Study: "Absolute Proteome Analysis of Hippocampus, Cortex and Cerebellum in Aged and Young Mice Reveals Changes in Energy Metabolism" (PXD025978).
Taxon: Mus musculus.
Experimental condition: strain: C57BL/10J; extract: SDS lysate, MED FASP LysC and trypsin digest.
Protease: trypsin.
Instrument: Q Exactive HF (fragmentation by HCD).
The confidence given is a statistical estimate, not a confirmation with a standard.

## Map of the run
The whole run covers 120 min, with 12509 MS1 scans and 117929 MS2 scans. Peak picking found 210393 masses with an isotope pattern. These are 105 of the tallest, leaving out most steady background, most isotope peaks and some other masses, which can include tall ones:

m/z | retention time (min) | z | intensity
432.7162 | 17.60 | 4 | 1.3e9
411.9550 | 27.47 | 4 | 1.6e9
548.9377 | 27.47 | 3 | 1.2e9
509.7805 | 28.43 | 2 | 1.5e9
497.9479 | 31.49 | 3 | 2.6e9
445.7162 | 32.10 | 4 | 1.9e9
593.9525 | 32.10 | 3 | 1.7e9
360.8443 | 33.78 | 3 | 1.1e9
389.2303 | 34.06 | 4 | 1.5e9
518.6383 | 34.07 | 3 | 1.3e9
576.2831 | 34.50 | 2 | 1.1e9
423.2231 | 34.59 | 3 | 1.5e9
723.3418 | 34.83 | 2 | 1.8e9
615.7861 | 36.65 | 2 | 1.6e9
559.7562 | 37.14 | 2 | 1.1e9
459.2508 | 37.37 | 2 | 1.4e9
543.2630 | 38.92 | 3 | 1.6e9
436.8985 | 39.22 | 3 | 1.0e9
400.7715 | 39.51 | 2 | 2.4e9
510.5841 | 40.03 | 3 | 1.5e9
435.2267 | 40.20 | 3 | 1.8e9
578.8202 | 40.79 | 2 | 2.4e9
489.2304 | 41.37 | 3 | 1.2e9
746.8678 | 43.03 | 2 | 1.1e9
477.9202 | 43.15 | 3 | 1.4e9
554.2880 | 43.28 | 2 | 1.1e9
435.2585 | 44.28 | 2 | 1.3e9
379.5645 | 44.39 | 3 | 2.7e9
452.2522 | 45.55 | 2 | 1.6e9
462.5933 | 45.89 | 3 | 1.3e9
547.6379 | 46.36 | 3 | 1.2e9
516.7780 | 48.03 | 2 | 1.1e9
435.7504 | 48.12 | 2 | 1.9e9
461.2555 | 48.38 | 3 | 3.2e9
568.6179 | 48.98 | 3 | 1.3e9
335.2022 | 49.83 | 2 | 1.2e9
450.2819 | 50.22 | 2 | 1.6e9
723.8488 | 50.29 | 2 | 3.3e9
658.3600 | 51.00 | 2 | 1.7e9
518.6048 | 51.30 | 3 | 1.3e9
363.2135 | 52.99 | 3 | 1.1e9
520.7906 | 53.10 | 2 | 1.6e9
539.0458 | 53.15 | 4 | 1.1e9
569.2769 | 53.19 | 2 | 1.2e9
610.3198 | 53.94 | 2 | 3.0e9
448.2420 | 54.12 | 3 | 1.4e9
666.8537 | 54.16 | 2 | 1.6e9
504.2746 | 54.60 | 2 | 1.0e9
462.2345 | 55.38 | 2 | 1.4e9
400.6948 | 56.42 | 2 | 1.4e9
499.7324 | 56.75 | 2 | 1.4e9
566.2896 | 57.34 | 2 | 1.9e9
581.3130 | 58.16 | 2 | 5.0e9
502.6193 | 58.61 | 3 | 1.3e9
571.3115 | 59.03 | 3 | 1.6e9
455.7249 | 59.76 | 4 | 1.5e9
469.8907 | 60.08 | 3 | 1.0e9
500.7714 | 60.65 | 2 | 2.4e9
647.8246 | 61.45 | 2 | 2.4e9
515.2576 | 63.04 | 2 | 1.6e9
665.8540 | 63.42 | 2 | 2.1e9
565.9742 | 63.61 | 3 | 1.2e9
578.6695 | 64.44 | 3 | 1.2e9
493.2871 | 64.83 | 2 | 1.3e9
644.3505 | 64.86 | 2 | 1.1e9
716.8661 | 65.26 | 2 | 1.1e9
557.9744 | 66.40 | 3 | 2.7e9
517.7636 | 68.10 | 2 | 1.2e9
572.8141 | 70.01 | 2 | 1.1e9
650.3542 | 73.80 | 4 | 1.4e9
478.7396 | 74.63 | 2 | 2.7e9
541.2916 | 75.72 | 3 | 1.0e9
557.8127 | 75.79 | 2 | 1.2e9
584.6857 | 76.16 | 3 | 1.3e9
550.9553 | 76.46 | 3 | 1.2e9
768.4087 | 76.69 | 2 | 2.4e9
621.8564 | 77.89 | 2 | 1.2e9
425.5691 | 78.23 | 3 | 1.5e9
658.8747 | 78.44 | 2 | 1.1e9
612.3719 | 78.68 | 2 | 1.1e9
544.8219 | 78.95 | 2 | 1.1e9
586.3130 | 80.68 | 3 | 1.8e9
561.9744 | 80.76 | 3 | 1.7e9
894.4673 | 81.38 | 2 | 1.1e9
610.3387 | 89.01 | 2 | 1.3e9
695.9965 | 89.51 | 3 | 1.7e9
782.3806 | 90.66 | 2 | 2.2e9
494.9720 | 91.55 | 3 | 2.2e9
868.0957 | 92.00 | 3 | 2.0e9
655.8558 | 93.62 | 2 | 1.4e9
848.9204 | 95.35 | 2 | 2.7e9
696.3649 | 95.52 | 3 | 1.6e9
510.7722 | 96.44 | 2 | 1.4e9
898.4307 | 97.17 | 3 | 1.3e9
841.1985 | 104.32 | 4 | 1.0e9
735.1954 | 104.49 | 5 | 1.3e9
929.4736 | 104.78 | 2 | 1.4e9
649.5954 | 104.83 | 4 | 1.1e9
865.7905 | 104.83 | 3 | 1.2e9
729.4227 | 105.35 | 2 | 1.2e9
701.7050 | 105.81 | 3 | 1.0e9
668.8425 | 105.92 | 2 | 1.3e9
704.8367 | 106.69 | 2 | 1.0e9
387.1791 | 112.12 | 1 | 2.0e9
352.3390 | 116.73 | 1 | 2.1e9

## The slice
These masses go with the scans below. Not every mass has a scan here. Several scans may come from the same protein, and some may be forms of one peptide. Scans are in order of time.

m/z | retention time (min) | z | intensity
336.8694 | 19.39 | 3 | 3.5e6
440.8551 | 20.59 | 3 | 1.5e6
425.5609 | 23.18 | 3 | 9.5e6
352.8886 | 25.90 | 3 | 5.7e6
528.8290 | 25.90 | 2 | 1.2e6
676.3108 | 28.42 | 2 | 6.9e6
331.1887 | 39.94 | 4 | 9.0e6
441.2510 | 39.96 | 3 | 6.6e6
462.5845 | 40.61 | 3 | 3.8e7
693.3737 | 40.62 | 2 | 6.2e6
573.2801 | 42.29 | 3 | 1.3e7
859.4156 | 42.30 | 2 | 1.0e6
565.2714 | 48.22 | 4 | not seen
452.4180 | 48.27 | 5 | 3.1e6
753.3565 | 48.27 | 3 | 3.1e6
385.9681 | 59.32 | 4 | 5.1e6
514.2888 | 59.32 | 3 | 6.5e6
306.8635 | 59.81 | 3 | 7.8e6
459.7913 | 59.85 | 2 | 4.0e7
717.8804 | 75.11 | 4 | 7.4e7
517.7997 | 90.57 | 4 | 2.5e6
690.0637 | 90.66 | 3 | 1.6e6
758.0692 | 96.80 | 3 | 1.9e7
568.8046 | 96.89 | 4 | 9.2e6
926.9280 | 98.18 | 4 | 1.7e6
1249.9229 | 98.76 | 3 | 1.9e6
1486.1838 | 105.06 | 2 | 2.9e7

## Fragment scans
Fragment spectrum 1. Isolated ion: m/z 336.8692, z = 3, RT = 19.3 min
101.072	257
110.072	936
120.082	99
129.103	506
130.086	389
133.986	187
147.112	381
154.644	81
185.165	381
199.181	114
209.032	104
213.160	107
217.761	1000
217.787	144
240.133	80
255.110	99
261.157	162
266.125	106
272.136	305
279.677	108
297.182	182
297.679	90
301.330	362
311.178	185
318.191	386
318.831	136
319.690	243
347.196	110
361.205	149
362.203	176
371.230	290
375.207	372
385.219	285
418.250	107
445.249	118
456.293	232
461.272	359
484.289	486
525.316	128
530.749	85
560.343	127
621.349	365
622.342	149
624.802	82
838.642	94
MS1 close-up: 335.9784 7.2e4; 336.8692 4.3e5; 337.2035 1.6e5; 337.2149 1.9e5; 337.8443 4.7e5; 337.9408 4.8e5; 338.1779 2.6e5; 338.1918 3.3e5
Peptide call: DRLVHQLK
Certainty: 99%
From: ERC protein 2 (Erc2, Q6PH08)
Peak labels: 110.07 [imm(H)]; 129.10 [y1-H2O]; 484.29 [b4]; 130.09 [y1-NH3]; 147.11 [y1]; 375.21 [b6^2]; 621.35 [b5]; 272.14 [b2]; 371.23 [y3-NH3]; 385.22 [b3]; 101.07 [imm(Q)]; 456.29 [a4]; 311.18 [b5^2]; 525.32 [y4]; 255.11 [b2-NH3]

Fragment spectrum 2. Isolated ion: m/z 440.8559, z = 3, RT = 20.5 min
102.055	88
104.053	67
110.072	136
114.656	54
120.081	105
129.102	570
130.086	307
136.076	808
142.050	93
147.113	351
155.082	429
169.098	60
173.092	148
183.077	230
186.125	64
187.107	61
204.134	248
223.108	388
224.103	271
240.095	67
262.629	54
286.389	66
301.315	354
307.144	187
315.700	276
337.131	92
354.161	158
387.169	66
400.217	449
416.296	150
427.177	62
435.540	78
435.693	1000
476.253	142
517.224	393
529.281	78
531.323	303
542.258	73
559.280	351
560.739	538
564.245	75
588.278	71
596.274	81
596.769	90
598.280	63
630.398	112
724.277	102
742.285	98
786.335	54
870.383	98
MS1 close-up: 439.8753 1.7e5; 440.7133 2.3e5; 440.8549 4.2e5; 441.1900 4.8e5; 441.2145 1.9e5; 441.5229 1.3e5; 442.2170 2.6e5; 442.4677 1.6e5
Peptide call: EASYYRDECGK
Certainty: 99%
From: ERC protein 2 (Erc2, Q6PH08)
Peak labels: 435.69 [y7^2]; 136.08 [imm(Y)]; 129.10 [y1-H2O]; 560.74 [y9^2]; 517.22 [y8^2]; 147.11 [y1]; 130.09 [y1-NH3]; 204.13 [y2]; 183.08 [b2-H2O]; 307.14 [y3]; 354.16 [y6^2]; 173.09 [a2]; 870.38 [y7]; 102.06 [a1]; 564.25 [int(YRDE)]; 186.13 [y2-H2O]; 427.18 [y7-NH3^2]; 187.11 [y2-NH3]

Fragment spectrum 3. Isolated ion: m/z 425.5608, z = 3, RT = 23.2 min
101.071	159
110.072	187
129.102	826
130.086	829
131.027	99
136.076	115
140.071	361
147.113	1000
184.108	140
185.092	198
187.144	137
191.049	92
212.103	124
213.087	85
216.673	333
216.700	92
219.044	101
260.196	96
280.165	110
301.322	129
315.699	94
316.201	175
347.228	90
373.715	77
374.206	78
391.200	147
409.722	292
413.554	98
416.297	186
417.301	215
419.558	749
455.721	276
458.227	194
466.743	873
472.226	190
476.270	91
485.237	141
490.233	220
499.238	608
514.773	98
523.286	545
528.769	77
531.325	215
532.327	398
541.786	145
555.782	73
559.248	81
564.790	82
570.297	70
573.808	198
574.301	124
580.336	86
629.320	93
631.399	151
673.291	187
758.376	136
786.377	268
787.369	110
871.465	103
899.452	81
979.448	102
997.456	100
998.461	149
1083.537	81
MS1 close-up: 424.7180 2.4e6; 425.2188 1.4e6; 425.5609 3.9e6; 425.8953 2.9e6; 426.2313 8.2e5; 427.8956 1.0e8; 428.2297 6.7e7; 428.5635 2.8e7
Peptide call: QTLNARDESIK
Certainty: 99%
From: ERC protein 2 (Erc2, Q6PH08) (or a close relative)
Peak labels: 147.11 [y1]; 466.74 [y8^2]; 130.09 [y1-NH3]; 129.10 [y1-H2O]; 419.56 [precursor-H2O^3]; 499.24 [b9-H2O^2]; 523.29 [y9^2]; 409.72 [y7^2]; 455.72 [b8-H2O^2]; 573.81 [y10^2]; 458.23 [y8-NH3^2]; 101.07 [a1]; 998.46 [b9-NH3]; 391.20 [b7-H2O^2]; 212.10 [b2-H2O]; 514.77 [y9-NH3^2]; 260.20 [y2]; 476.27 [y4]; 347.23 [y3]; 213.09 [b2-NH3]; 564.79 [b10^2]; 374.21 [y6^2]; 555.78 [b10-H2O^2]

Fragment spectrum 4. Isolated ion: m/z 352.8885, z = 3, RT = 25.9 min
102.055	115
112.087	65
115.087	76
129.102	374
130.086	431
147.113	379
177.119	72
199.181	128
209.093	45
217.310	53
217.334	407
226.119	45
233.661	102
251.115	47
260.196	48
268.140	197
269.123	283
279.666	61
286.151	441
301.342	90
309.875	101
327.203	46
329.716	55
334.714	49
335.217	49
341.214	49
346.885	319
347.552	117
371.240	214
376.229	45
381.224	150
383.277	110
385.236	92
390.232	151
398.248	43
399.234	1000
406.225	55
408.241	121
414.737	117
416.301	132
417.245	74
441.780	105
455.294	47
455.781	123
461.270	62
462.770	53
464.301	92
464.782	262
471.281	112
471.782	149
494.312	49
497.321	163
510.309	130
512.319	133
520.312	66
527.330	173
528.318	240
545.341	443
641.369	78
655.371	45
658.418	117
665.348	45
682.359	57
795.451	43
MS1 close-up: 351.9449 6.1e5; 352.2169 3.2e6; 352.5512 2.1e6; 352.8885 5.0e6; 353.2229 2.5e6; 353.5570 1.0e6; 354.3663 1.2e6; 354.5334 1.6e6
Peptide call: ERIIERLK
Certainty: 99%
From: ERC protein 2 (Erc2, Q6PH08)
Peak labels: 399.23 [b3]; 545.34 [y4]; 286.15 [b2]; 130.09 [y1-NH3]; 147.11 [y1]; 129.10 [y1-H2O]; 346.89 [precursor-H2O^3]; 269.12 [b2-NH3]; 528.32 [y4-NH3]; 371.24 [a3]; 268.14 [b2-H2O]; 527.33 [y4-H2O]; 390.23 [b6-H2O^2]; 381.22 [b3-H2O]; 512.32 [b4]; 416.30 [y3]; 455.78 [b7^2]; 658.42 [y5]; 102.06 [a1]; 309.88 [y7^3]; 464.30 [y7^2]; 641.37 [b5]; 112.09 [imm(R-NH3)]; 329.72 [y5^2]; 494.31 [b4-H2O]; 260.20 [y2]
Looks chimeric with: LIRNPNSLK [z=3] - 383.28 [b3]; 461.27 [y4]; 497.32 [b4]; 795.45 [b7]

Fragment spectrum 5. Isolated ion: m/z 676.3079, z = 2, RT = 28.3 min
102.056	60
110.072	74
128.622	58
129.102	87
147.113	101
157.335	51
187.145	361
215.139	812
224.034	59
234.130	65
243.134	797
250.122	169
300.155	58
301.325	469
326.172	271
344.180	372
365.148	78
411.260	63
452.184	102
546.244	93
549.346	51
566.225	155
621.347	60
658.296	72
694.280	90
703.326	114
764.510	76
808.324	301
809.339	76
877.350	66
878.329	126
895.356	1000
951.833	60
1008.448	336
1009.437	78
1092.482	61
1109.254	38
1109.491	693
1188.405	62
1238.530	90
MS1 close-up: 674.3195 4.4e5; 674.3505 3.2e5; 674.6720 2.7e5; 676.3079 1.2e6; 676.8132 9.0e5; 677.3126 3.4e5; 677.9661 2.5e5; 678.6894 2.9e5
Peptide call: LETLSNQNSDCK
Certainty: 90%
From: ERC protein 2 (Erc2, Q6PH08)
Peak labels: 895.36 [y8]; 215.14 [a2]; 243.13 [b2]; 1109.49 [y10]; 344.18 [b3]; 1008.45 [y9]; 808.32 [y7]; 326.17 [b3-H2O]; 250.12 [y2]; 566.23 [y5]; 878.33 [y8-NH3]; 452.18 [y4]; 147.11 [y1]; 546.24 [y10-H2O^2]; 694.28 [y6]; 1238.53 [y11]; 129.10 [y1-H2O]; 365.15 [y3]; 877.35 [y8-H2O]; 102.06 [imm(E)]

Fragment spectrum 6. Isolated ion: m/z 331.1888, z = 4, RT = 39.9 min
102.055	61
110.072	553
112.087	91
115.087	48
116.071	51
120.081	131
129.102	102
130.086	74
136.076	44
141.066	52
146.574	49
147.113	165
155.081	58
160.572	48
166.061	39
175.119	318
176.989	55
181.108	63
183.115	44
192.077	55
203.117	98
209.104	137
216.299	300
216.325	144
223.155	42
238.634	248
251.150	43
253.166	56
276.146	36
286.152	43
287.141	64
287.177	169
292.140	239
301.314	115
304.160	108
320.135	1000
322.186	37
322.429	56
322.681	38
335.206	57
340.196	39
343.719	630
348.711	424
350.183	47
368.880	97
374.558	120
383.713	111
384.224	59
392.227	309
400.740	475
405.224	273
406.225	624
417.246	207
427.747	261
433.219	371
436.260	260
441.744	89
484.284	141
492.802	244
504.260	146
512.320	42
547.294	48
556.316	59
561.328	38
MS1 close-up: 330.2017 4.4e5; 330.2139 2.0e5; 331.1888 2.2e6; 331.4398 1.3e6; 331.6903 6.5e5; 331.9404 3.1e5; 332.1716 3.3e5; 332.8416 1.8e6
Peptide call: EAHLANLRIER
Certainty: 99%
From: ERC protein 2 (Erc2, Q6PH08)
Peak labels: 320.14 [b3-H2O]; 343.72 [y5^2]; 110.07 [imm(H)]; 400.74 [y6^2]; 433.22 [b4-H2O]; 175.12 [y1]; 392.23 [y6-NH3^2]; 427.75 [y7-NH3^2]; 436.26 [y7^2]; 492.80 [y8^2]; 417.25 [y3]; 287.18 [y4^2]; 504.26 [b5-H2O]; 484.28 [y8-NH3^2]; 209.10 [int(AH)]; 374.56 [y9^3]; 304.16 [y2]; 112.09 [imm(R-NH3)]; 181.11 [int(AH-CO)]; 102.06 [a1]; 556.32 [y4-NH3]; 335.21 [y5-NH3^2]; 160.57 [b3-H2O^2]; 286.15 [y2-H2O]; 251.15 [int(HL)]; 223.16 [int(HL-CO)]; 512.32 [int(LRIE)]; 340.20 [b9^3]; 561.33 [y9^2]; 322.19 [int(AHL)]

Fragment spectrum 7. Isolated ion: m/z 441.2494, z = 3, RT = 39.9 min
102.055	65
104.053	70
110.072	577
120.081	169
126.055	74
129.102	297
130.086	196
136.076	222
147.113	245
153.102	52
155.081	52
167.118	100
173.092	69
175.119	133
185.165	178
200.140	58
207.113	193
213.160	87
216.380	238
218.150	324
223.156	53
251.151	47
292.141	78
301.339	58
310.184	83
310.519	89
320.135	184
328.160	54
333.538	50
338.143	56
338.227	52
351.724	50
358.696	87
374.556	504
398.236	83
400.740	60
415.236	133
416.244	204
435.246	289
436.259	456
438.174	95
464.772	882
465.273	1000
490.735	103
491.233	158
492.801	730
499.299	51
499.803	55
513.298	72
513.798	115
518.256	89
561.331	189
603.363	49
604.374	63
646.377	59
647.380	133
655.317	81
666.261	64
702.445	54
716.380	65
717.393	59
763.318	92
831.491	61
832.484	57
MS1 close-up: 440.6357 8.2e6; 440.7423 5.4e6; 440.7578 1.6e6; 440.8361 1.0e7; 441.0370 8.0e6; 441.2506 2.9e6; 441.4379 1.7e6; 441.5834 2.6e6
The same neutral mass as scan 6, at another charge and at about the same time. The peaks in common include that scan's y1, y6^2, y7^2, y8^2, y9^2 and y9^3.
Peptide call: EAHLANLRIER
Certainty: 99%
From: ERC protein 2 (Erc2, Q6PH08)
Peak labels: 492.80 [y8^2]; 110.07 [imm(H)]; 374.56 [y9^3]; 436.26 [y7^2]; 435.25 [precursor-H2O^3]; 561.33 [y9^2]; 320.14 [b3-H2O]; 175.12 [y1]; 398.24 [y10^3]; 173.09 [a2]; 102.06 [a1]; 400.74 [y6^2]; 338.14 [b3]

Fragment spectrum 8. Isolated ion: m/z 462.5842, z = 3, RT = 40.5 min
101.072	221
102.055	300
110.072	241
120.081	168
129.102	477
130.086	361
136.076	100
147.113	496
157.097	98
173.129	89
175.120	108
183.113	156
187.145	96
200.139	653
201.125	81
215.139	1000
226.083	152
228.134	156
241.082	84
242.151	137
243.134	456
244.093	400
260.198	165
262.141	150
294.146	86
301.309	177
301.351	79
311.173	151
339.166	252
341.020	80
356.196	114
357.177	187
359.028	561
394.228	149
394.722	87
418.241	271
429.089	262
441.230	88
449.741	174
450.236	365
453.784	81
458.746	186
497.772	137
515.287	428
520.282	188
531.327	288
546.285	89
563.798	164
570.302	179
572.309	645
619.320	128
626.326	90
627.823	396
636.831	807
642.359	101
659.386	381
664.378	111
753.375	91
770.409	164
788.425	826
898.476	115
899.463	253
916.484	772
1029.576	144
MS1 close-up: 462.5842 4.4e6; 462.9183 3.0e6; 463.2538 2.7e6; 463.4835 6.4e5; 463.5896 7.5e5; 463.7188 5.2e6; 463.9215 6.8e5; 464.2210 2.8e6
Peptide call: IENLQEQLRDK
Certainty: 99%
From: ERC protein 2 (Erc2, Q6PH08) (or a close relative)
Peak labels: 215.14 [a2]; 788.43 [y6]; 636.83 [y10^2]; 916.48 [y7]; 200.14 [int(NL-CO)]; 572.31 [y9^2]; 147.11 [y1]; 129.10 [y1-H2O]; 243.13 [b2]; 515.29 [y8^2]; 244.09 [int(EN)]; 627.82 [y10-H2O^2]; 659.39 [y5]; 450.24 [y7-NH3^2]; 130.09 [y1-NH3]; 102.06 [imm(E)]; 531.33 [y4]; 418.24 [y3]; 899.46 [y7-NH3]; 339.17 [b3-H2O]; 101.07 [imm(Q)]; 357.18 [b3]; 458.75 [y7^2]; 449.74 [y7-H2O^2]; 563.80 [y9-NH3^2]; 770.41 [y6-H2O]; 228.13 [int(NL)]; 226.08 [int(EN-H2O)]; 262.14 [y2]; 1029.58 [y8]; 242.15 [int(LQ)]; 898.48 [y7-H2O]; 642.36 [y5-NH3]

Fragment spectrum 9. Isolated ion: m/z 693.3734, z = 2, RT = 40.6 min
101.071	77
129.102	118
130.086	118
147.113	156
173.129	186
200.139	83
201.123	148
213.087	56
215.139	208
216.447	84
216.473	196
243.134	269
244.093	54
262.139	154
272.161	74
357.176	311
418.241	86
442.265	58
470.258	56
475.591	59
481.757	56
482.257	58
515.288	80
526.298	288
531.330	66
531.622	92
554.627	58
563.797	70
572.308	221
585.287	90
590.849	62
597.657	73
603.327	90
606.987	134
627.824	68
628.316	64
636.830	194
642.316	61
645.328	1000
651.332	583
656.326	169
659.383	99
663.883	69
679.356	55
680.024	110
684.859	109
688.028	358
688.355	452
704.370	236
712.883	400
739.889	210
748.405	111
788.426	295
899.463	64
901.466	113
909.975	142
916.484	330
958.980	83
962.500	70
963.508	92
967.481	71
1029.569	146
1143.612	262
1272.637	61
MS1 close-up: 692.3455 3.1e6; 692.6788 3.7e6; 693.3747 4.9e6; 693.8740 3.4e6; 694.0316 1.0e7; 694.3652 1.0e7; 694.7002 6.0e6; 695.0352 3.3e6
The same neutral mass as scan 8, in a different charge state and at about the same time. Recurring here: scan 8's y4, y5, y6, y7, y8, y8^2, y9^2 and y10^2.
Peptide call: IENLQEQLRDK
Certainty: 99%
From: ERC protein 2 (Erc2, Q6PH08) (or a close relative)
Peak labels: 916.48 [y7]; 357.18 [b3]; 788.43 [y6]; 243.13 [b2]; 1143.61 [y9]; 572.31 [y9^2]; 215.14 [a2]; 636.83 [y10^2]; 147.11 [y1]; 262.14 [y2]; 1029.57 [y8]; 129.10 [y1-H2O]; 130.09 [y1-NH3]; 684.86 [precursor-NH3^2]; 659.38 [y5]; 418.24 [y3]; 515.29 [y8^2]; 101.07 [imm(Q)]; 563.80 [y9-NH3^2]; 627.82 [y10-H2O^2]; 531.33 [y4]; 628.32 [y10-NH3^2]; 899.46 [y7-NH3]; 442.27 [a4]; 470.26 [b4]

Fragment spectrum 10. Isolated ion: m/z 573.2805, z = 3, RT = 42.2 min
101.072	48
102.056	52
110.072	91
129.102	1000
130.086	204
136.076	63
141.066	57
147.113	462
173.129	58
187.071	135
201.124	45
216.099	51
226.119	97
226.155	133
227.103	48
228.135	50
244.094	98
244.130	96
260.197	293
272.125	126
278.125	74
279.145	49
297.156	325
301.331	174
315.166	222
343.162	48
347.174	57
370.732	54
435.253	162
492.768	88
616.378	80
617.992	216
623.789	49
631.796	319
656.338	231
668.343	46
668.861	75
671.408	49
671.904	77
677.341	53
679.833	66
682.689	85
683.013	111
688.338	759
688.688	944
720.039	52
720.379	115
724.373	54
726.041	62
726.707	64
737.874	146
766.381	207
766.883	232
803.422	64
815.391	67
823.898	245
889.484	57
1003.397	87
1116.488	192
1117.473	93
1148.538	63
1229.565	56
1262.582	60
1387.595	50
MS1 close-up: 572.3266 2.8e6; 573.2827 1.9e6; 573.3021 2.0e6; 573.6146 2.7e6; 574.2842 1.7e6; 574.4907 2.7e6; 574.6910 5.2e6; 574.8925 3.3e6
Peptide call: AN(deam)GVLNTEDREEEIK
Certainty: 99%
From: ERC protein 2 (Erc2, Q6PH08)
Peak labels: 129.10 [y1-H2O]; 688.34 [y11^2]; 147.11 [y1]; 631.80 [y10^2]; 260.20 [y2]; 823.90 [y14^2]; 766.88 [y13^2+i]; 315.17 [a4]; 766.38 [y13^2]; 130.09 [y1-NH3]; 737.87 [y12^2]; 187.07 [b2]; 272.13 [int(N(deam)GV)]; 244.09 [b3]; 815.39 [y14-NH3^2]; 679.83 [y11-NH3^2]; 803.42 [y6]; 1148.54 [y9]; 1262.58 [y10]; 102.06 [imm(E)]; 216.10 [a3]; 343.16 [b4]

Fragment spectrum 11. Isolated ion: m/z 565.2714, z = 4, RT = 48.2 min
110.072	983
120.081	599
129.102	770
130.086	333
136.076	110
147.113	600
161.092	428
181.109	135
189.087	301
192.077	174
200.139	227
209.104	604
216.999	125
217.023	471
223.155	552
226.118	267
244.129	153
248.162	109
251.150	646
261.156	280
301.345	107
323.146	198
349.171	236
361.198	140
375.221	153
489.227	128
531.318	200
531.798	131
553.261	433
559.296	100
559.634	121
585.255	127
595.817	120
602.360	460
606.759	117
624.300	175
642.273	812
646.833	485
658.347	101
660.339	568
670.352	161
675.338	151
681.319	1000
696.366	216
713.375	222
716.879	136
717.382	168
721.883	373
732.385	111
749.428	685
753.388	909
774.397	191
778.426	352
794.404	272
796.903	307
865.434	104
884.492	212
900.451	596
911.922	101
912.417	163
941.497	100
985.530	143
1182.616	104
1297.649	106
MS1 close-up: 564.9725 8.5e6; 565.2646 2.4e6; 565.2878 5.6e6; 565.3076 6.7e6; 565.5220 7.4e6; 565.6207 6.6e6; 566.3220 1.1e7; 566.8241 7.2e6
Peptide call: AHNIEDDSRMNPEFADRLK
Certainty: 99%
From: ERC protein 2 (Erc2, Q6PH08)
Peak labels: 110.07 [imm(H)]; 642.27 [b11^2]; 129.10 [y1-H2O]; 749.43 [y6]; 209.10 [b2]; 147.11 [y1]; 120.08 [imm(F)]; 602.36 [y5]; 130.09 [y1-NH3]; 200.14 [y3-NH3^2]; 531.32 [y4]; 323.15 [b3]; 912.42 [y15^2+i]; 375.22 [y6^2]; 181.11 [a2]; 489.23 [int(SRMN)]; 585.26 [b10^2]; 732.39 [y12^2]; 911.92 [y15^2]
Looks chimeric with: TSNVAREAALGAGFSDK [z=3] - 189.09 [b2]; 349.17 [y3]; 553.26 [y5]; 624.30 [y6]; 681.32 [y7]; 794.40 [y8]; 900.45 [b9]

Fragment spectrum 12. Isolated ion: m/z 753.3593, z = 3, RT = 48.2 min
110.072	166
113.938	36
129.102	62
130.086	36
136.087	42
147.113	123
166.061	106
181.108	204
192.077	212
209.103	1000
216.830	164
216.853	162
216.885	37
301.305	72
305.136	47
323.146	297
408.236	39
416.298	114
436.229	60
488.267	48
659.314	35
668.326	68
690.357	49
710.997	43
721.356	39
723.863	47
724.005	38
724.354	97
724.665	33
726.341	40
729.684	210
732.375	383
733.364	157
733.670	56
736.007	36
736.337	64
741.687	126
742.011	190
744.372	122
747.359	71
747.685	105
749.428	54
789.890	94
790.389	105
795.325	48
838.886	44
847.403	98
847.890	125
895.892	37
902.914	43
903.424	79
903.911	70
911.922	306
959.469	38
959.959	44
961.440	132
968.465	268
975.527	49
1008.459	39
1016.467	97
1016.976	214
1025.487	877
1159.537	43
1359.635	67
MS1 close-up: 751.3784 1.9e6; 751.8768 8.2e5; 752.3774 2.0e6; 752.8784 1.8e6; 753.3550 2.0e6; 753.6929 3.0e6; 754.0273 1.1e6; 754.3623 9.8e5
Same neutral mass as scan 11, in a different charge state and at about the same time. Shared peaks include that scan's b2, b3, y1, y6, y12^2 and y15^2.
Peptide call: AHNIEDDSRMNPEFADRLK
Certainty: 99%
From: ERC protein 2 (Erc2, Q6PH08)
Peak labels: 209.10 [b2]; 1025.49 [y17^2]; 732.38 [y12^2]; 911.92 [y15^2]; 323.15 [b3]; 968.47 [y16^2]; 1016.98 [y17-NH3^2]; 729.68 [y18^3]; 181.11 [a2]; 110.07 [imm(H)]; 147.11 [y1]; 416.30 [y3]; 747.69 [precursor-NH3^3]; 790.39 [y13^2+i]; 847.40 [y14^2]; 789.89 [y13^2]; 747.36 [precursor-H2O^3]; 129.10 [y1-H2O]; 436.23 [b4]; 749.43 [y6]; 975.53 [y8]; 795.33 [b7]; 488.27 [y8^2]; 305.14 [b3-H2O]; 723.86 [y12-NH3^2]; 838.89 [y14-NH3^2]; 959.96 [y16-NH3^2]; 902.91 [y15-H2O^2]; 408.24 [a4]; 959.47 [y16-H2O^2]; 130.09 [y1-NH3]

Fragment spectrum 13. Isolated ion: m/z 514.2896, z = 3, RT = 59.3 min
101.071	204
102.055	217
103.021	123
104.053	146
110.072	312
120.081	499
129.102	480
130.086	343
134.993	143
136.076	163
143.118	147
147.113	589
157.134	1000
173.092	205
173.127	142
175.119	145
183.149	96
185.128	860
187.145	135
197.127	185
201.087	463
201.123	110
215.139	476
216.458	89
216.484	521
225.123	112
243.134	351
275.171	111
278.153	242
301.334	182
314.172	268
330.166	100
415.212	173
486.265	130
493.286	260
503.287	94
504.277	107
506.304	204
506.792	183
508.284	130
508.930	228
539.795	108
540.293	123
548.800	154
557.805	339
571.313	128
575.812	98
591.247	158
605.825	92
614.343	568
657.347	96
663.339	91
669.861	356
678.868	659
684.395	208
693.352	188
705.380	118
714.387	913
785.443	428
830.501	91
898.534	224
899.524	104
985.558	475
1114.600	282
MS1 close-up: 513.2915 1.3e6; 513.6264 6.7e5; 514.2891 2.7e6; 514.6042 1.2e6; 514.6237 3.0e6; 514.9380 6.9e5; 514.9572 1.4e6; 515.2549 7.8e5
Peptide call: IAELESLTLRHMK
Certainty: 99%
From: ERC protein 2 (Erc2, Q6PH08)
Peak labels: 157.13 [a2]; 714.39 [y12^2]; 185.13 [b2]; 678.87 [y11^2]; 147.11 [y1]; 614.34 [y10^2]; 129.10 [y1-H2O]; 215.14 [int(LT)]; 985.56 [y8]; 201.09 [int(AE)]; 785.44 [y6]; 669.86 [y11-H2O^2]; 243.13 [int(EL)]; 130.09 [y1-NH3]; 557.81 [y9^2]; 110.07 [imm(H)]; 1114.60 [y9]; 314.17 [b3]; 493.29 [y8^2]; 278.15 [y2]; 898.53 [y7]; 102.06 [imm(E)]; 684.40 [y5]; 173.09 [int(AE-CO)]; 197.13 [int(LT-H2O)]; 415.21 [y3]; 548.80 [y9-H2O^2]; 104.05 [imm(M)]; 173.13 [int(SL-CO)]; 187.15 [int(LT-CO)]; 508.28 [precursor-H2O^3]; 571.31 [y4]; 705.38 [y12-H2O^2]; 225.12 [int(EL-H2O)]; 201.12 [int(SL)]; 330.17 [int(LES)]

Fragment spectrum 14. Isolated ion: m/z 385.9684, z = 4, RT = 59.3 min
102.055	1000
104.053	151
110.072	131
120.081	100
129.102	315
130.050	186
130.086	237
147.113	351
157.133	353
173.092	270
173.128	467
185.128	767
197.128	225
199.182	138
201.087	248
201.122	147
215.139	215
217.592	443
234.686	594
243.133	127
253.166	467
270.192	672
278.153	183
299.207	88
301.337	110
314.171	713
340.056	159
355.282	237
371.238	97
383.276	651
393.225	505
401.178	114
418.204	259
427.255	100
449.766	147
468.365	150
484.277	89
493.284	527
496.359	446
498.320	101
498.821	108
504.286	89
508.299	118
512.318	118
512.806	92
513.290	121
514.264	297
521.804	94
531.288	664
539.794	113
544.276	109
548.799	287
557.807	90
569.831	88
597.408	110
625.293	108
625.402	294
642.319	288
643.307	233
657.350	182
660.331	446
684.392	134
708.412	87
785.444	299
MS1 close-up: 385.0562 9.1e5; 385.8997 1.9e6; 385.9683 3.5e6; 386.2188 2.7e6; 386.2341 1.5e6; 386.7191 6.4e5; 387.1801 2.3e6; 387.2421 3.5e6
Same neutral mass as scan 13, at another charge and at about the same time. Recurring here: that scan's b2, b3, y1, y2, y5, y6, y8^2 and y9^2.
Peptide call: IAELESLTLRHMK
Certainty: 99%
From: ERC protein 2 (Erc2, Q6PH08)
Peak labels: 102.06 [imm(E)]; 185.13 [b2]; 314.17 [b3]; 493.28 [y8^2]; 393.23 [y6^2]; 157.13 [a2]; 147.11 [y1]; 129.10 [y1-H2O]; 785.44 [y6]; 548.80 [y9-H2O^2]; 130.09 [y1-NH3]; 278.15 [y2]; 104.05 [imm(M)]; 449.77 [y7^2]; 684.39 [y5]; 110.07 [imm(H)]; 508.30 [int(TLRH)]; 427.26 [b4]; 371.24 [int(TLR)]; 557.81 [y9^2]; 484.28 [y8-H2O^2]

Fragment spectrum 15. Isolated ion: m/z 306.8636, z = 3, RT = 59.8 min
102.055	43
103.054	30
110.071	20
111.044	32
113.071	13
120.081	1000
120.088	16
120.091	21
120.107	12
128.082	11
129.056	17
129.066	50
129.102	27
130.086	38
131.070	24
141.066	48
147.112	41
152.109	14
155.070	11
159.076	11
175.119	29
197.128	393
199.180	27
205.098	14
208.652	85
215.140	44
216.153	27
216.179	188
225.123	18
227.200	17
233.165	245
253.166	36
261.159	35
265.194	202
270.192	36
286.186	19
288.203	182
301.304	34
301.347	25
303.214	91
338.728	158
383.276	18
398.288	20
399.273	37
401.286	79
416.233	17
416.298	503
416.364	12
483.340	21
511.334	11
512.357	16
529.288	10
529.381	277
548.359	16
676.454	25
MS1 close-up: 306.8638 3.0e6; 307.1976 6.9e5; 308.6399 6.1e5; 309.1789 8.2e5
Peptide call: ELFLLRK
Certainty: 99%
From: ERC protein 2 (Erc2, Q6PH08) (or a close relative)
Peak labels: 120.08 [imm(F)]; 416.30 [y3]; 529.38 [y4]; 233.17 [int(LF-CO)]; 265.19 [y4^2]; 338.73 [y5^2]; 303.21 [y2]; 208.65 [y3^2]; 215.14 [a2]; 102.06 [a1]; 147.11 [y1]; 130.09 [y1-NH3]; 399.27 [y3-NH3]; 270.19 [int(LR)]; 261.16 [int(LF)]; 129.10 [y1-H2O]; 676.45 [y5]; 398.29 [y3-H2O]; 286.19 [y2-NH3]; 383.28 [int(LLR)]; 225.12 [b2-H2O]; 512.36 [y4-NH3]; 152.11 [y2^2]

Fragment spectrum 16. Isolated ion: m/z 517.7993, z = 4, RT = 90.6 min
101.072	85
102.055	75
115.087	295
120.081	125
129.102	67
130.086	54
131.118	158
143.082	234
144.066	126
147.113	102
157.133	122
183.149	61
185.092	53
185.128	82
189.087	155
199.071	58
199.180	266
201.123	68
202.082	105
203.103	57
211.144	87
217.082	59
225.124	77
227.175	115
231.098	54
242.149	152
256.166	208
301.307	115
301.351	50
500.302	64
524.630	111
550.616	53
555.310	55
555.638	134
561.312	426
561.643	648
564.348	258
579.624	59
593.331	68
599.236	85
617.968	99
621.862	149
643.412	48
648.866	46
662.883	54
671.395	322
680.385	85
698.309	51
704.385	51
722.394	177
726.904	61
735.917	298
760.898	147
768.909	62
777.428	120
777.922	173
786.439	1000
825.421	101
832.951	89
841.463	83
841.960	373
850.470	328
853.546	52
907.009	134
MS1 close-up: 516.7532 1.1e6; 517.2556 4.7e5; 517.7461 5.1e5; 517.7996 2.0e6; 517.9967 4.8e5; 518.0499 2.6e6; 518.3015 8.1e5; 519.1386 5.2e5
Peptide call: AAILQTEVDALRLRLEEK
Certainty: 99%
From: ERC protein 2 (Erc2, Q6PH08) (or a close relative)
Peak labels: 786.44 [y13^2]; 841.96 [y14-NH3^2]; 850.47 [y14^2]; 671.40 [y11^2]; 735.92 [y12^2]; 115.09 [a2]; 199.18 [int(IL-CO)]; 564.35 [y9^2]; 143.08 [b2]; 256.17 [b3]; 777.92 [y13-NH3^2]; 242.15 [int(LQ)]; 621.86 [y10^2]; 907.01 [y15^2]; 157.13 [int(AI-CO)]; 777.43 [y13-H2O^2]; 227.18 [int(IL)]; 524.63 [y13^3]; 147.11 [y1]; 101.07 [imm(Q)]; 841.46 [y14-H2O^2]; 185.13 [int(AI)]; 102.06 [imm(E)]; 129.10 [y1-H2O]; 203.10 [y3^2]; 130.09 [y1-NH3]; 231.10 [int(TE)]; 662.88 [y11-NH3^2]

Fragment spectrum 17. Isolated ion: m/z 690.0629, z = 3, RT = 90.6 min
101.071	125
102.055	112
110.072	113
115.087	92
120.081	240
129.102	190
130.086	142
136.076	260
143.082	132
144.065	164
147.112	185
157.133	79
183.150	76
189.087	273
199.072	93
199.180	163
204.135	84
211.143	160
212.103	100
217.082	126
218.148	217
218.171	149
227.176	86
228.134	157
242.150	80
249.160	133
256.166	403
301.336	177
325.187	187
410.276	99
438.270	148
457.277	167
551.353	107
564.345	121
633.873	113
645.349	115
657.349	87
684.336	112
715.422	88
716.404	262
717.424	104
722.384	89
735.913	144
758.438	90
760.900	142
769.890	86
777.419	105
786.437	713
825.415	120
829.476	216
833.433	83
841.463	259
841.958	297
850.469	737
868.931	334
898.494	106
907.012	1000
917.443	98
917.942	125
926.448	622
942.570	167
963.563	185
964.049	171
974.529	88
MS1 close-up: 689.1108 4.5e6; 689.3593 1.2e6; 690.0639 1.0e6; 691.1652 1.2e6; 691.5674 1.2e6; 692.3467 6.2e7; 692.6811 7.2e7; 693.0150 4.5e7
The same neutral mass as scan 16, in a different charge state and at about the same time. The peaks in common include scan 16's b2, b3, y1, y9^2, y12^2, y13^2, y14^2 and y15^2.
Peptide call: AAILQTEVDALRLRLEEK
Certainty: 90%
From: ERC protein 2 (Erc2, Q6PH08) (or a close relative)
Peak labels: 907.01 [y15^2]; 850.47 [y14^2]; 786.44 [y13^2]; 256.17 [b3]; 841.96 [y14-NH3^2]; 841.46 [y14-H2O^2]; 129.10 [y1-H2O]; 147.11 [y1]; 963.56 [y16^2]; 735.91 [y12^2]; 130.09 [y1-NH3]; 143.08 [b2]; 101.07 [imm(Q)]; 564.35 [y9^2]; 102.06 [imm(E)]; 898.49 [y15-NH3^2]; 115.09 [a2]; 657.35 [y5-NH3]

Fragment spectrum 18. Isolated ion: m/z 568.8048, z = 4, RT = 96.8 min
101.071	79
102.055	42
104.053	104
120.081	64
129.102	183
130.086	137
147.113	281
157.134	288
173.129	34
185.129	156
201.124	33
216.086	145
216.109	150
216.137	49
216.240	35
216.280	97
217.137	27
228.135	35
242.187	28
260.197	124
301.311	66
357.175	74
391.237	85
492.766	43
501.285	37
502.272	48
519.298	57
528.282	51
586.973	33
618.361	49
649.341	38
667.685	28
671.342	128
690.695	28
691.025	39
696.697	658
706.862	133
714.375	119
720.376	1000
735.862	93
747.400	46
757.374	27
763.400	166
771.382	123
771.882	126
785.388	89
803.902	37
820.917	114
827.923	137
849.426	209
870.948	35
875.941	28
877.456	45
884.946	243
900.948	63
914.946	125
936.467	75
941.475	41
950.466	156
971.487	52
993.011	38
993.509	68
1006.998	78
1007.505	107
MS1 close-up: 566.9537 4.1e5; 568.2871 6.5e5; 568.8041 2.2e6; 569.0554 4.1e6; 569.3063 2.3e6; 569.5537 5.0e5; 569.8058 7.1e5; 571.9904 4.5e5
Peptide call: IASLERNIRDLEDEVQMLK
Certainty: 99%
From: ERC protein 2 (Erc2, Q6PH08)
Peak labels: 720.38 [y18^3]; 696.70 [y17^3]; 157.13 [a2]; 147.11 [y1]; 129.10 [y1-H2O]; 763.40 [b13^2]; 185.13 [b2]; 827.92 [b14^2]; 130.09 [y1-NH3]; 260.20 [y2]; 1007.51 [b17^2+i]; 104.05 [imm(M)]; 391.24 [y3]; 101.07 [imm(Q)]; 1007.00 [b17^2]; 357.18 [int(EVQ)]; 519.30 [y4]; 618.36 [y5]; 502.27 [y4-NH3]; 747.40 [y6]; 877.46 [b15^2]; 102.06 [imm(E)]; 941.48 [b16^2]; 501.29 [y4-H2O]; 228.14 [int(NI)]; 870.95 [y14-H2O^2]; 173.13 [int(SL-CO)]; 586.97 [y14^3]; 201.12 [int(SL)]; 242.19 [y2-H2O]; 667.69 [y16^3]

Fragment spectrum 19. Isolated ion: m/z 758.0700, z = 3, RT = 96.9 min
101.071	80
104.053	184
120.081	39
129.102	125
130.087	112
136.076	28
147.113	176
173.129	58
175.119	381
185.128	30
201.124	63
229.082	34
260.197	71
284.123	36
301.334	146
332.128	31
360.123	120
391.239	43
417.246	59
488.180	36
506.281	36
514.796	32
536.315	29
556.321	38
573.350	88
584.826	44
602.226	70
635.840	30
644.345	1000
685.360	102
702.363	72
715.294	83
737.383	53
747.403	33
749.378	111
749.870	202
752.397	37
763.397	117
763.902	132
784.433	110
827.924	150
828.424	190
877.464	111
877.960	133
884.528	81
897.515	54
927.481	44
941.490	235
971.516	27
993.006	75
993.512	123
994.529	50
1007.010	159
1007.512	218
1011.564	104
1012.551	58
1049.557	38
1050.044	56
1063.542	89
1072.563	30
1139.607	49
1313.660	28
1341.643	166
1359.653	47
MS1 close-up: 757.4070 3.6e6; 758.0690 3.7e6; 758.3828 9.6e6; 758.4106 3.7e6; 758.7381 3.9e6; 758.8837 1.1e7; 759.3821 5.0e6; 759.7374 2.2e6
Same neutral mass as scan 18, at another charge and at about the same time. The peaks in common include scan 18's b14^2, b15^2, b16^2, b17^2, y1, y2, y3 and y6.
Peptide call: IASLERNIRDLEDEVQMLK
Certainty: 98%
From: ERC protein 2 (Erc2, Q6PH08)
Peak labels: 941.49 [b16^2]; 1007.51 [b17^2+i]; 828.42 [b14^2+i]; 104.05 [imm(M)]; 147.11 [y1]; 1007.01 [b17^2]; 827.92 [b14^2]; 877.96 [b15^2+i]; 763.90 [b13^2+i]; 129.10 [y1-H2O]; 763.40 [b13^2]; 130.09 [y1-NH3]; 877.46 [b15^2]; 784.43 [b7]; 1063.54 [b18^2]; 101.07 [imm(Q)]; 260.20 [y2]; 897.52 [b8]; 584.83 [b10^2]; 391.24 [y3]; 752.40 [precursor-NH3^3]; 747.40 [y6]; 185.13 [b2]

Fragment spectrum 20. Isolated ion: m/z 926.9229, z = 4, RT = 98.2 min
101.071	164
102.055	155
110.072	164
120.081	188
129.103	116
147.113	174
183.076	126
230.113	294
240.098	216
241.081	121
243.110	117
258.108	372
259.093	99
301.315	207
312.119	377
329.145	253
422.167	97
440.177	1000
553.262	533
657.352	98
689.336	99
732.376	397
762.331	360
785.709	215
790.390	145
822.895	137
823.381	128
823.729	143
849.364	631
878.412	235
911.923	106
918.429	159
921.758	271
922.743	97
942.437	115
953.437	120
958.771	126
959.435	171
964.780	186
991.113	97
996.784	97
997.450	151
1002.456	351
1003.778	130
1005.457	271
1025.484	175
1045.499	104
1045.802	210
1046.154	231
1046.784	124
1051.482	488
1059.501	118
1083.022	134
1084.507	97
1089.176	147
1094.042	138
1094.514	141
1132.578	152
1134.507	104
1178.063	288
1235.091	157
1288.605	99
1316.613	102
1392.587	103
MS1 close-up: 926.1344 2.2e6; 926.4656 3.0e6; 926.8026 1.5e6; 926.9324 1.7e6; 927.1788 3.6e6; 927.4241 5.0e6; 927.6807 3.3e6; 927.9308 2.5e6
Against scan 11, this peptide measures about 1446.61 Da heavier. Shared peaks include that scan's y1, y12^2 and y15^2.
Peptide call: (pyro)-QAEQLFNQMYNPAHNIEDDSRMNPEFADRLK
Certainty: 90%
From: a variant or close relative of ERC protein 2 (Erc2, Q6PH08)
Peak labels: 440.18 [b4]; 553.26 [b5]; 1051.48 [y26^3]; 732.38 [y12^2]; 312.12 [b3]; 258.11 [int(EQ)]; 1002.46 [y25^3]; 230.11 [int(EQ-CO)]; 1178.06 [y20^2]; 921.76 [y23^3]; 329.15 [int(AEQ)]; 240.10 [int(EQ-H2O)]; 785.71 [y20^3]; 120.08 [imm(F)]; 1025.48 [y17^2]; 147.11 [y1]; 110.07 [imm(H)]; 101.07 [imm(Q)]; 1235.09 [y21^2]; 102.06 [imm(E)]; 997.45 [b17-H2O^2]; 1089.18 [y27^3]; 823.73 [y21^3]; 183.08 [b2]; 243.11 [int(NQ)]; 129.10 [y1-H2O]; 942.44 [b8]; 911.92 [y15^2]; 1316.61 [y22^2]; 422.17 [b4-H2O]

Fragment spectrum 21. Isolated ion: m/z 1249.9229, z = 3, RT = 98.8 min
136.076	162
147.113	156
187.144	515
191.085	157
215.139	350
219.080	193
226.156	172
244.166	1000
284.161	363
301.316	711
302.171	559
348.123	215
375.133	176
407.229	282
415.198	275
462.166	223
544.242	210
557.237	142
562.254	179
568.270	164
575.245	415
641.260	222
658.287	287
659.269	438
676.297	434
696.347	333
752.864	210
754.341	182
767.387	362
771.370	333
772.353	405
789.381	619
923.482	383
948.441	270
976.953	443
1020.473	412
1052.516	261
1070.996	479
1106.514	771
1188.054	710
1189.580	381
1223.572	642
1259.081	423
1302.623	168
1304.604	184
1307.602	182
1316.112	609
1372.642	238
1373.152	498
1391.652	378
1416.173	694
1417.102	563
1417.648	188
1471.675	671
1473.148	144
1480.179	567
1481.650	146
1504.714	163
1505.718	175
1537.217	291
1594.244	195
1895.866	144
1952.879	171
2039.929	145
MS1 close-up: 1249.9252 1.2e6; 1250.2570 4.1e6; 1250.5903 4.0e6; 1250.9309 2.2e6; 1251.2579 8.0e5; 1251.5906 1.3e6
Peptide call: TLSMENIQSLNAAYATSGPMYLSDHEGVASTTYPK
Certainty: 99%
From: ERC protein 2 (Erc2, Q6PH08)
Peak labels: 244.17 [y2]; 1106.51 [y21^2]; 1188.05 [y22^2]; 1416.17 [y27^2]; 1471.68 [y28-NH3^2]; 1223.57 [y23^2]; 789.38 [b7]; 1316.11 [y25^2]; 1480.18 [y28^2]; 302.17 [b3]; 187.14 [a2]; 1373.15 [y26^2+i]; 1071.00 [y20^2]; 976.95 [y18^2]; 659.27 [b6-NH3]; 676.30 [b6]; 1259.08 [y24^2]; 1020.47 [y19^2]; 772.35 [b7-NH3]; 923.48 [y9]; 1189.58 [y11]; 1391.65 [y13]; 284.16 [b3-H2O]; 767.39 [y7]; 215.14 [b2]; 771.37 [b7-H2O]; 696.35 [y6]; 658.29 [b6-H2O]; 407.23 [y3]; 415.20 [b4-H2O]; 948.44 [y17^2]; 1052.52 [y10]; 1372.64 [y26^2]; 462.17 [int(SMEN)]; 348.12 [int(SME)]; 752.86 [y14^2]; 544.24 [b5-H2O]; 219.08 [int(SM)]; 1304.60 [y12]; 1307.60 [y25-NH3^2]; 562.25 [b5]; 375.13 [int(MEN)]; 1505.72 [y14+i]; 226.16 [y2-H2O]; 1952.88 [y18]; 1302.62 [b12]; 1504.71 [y14]; 136.08 [imm(Y)]; 191.09 [int(SM-CO)]; 147.11 [y1]; 2039.93 [y19]; 1895.87 [y17]

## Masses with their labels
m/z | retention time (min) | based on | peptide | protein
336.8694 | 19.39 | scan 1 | DRLVHQLK | Erc2
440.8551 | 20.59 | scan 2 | EASYYRDECGK | Erc2
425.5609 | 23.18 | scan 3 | QTLNARDESIK | Erc2 (or a close relative)
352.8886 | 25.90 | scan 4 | ERIIERLK | Erc2
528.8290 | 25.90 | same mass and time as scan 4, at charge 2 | ERIIERLK | Erc2
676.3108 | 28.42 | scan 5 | LETLSNQNSDCK | Erc2
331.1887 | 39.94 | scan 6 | EAHLANLRIER | Erc2
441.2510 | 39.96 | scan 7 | EAHLANLRIER | Erc2
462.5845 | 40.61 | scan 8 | IENLQEQLRDK | Erc2 (or a close relative)
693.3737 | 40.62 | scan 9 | IENLQEQLRDK | Erc2 (or a close relative)
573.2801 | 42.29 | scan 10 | AN(deam)GVLNTEDREEEIK | Erc2
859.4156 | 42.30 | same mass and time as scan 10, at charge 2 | AN(deam)GVLNTEDREEEIK | Erc2
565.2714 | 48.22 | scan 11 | AHNIEDDSRMNPEFADRLK | Erc2
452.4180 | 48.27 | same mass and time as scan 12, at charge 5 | AHNIEDDSRMNPEFADRLK | Erc2
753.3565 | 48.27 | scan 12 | AHNIEDDSRMNPEFADRLK | Erc2
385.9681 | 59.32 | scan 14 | IAELESLTLRHMK | Erc2
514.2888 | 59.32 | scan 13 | IAELESLTLRHMK | Erc2
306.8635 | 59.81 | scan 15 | ELFLLRK | Erc2 (or a close relative)
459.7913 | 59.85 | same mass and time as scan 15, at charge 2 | ELFLLRK | Erc2 (or a close relative)
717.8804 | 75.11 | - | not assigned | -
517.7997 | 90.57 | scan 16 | AAILQTEVDALRLRLEEK | Erc2 (or a close relative)
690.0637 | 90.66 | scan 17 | AAILQTEVDALRLRLEEK | Erc2 (or a close relative)
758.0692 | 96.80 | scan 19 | IASLERNIRDLEDEVQMLK | Erc2
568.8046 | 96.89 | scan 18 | IASLERNIRDLEDEVQMLK | Erc2
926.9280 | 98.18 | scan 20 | (pyro)-QAEQLFNQMYNPAHNIEDDSRMNPEFADRLK | a variant or close relative of Erc2
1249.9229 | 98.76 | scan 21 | TLSMENIQSLNAAYATSGPMYLSDHEGVASTTYPK | Erc2
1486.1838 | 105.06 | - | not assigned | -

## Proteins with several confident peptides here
- Scans 1, 2, 3, 4, 5, 6, 7, 8, 9, 10, 11, 12, 13, 14, 15, 16, 17, 18, 19, 20 and 21: 15 peptides of ERC protein 2 (Erc2, Q6PH08) or of its close relatives.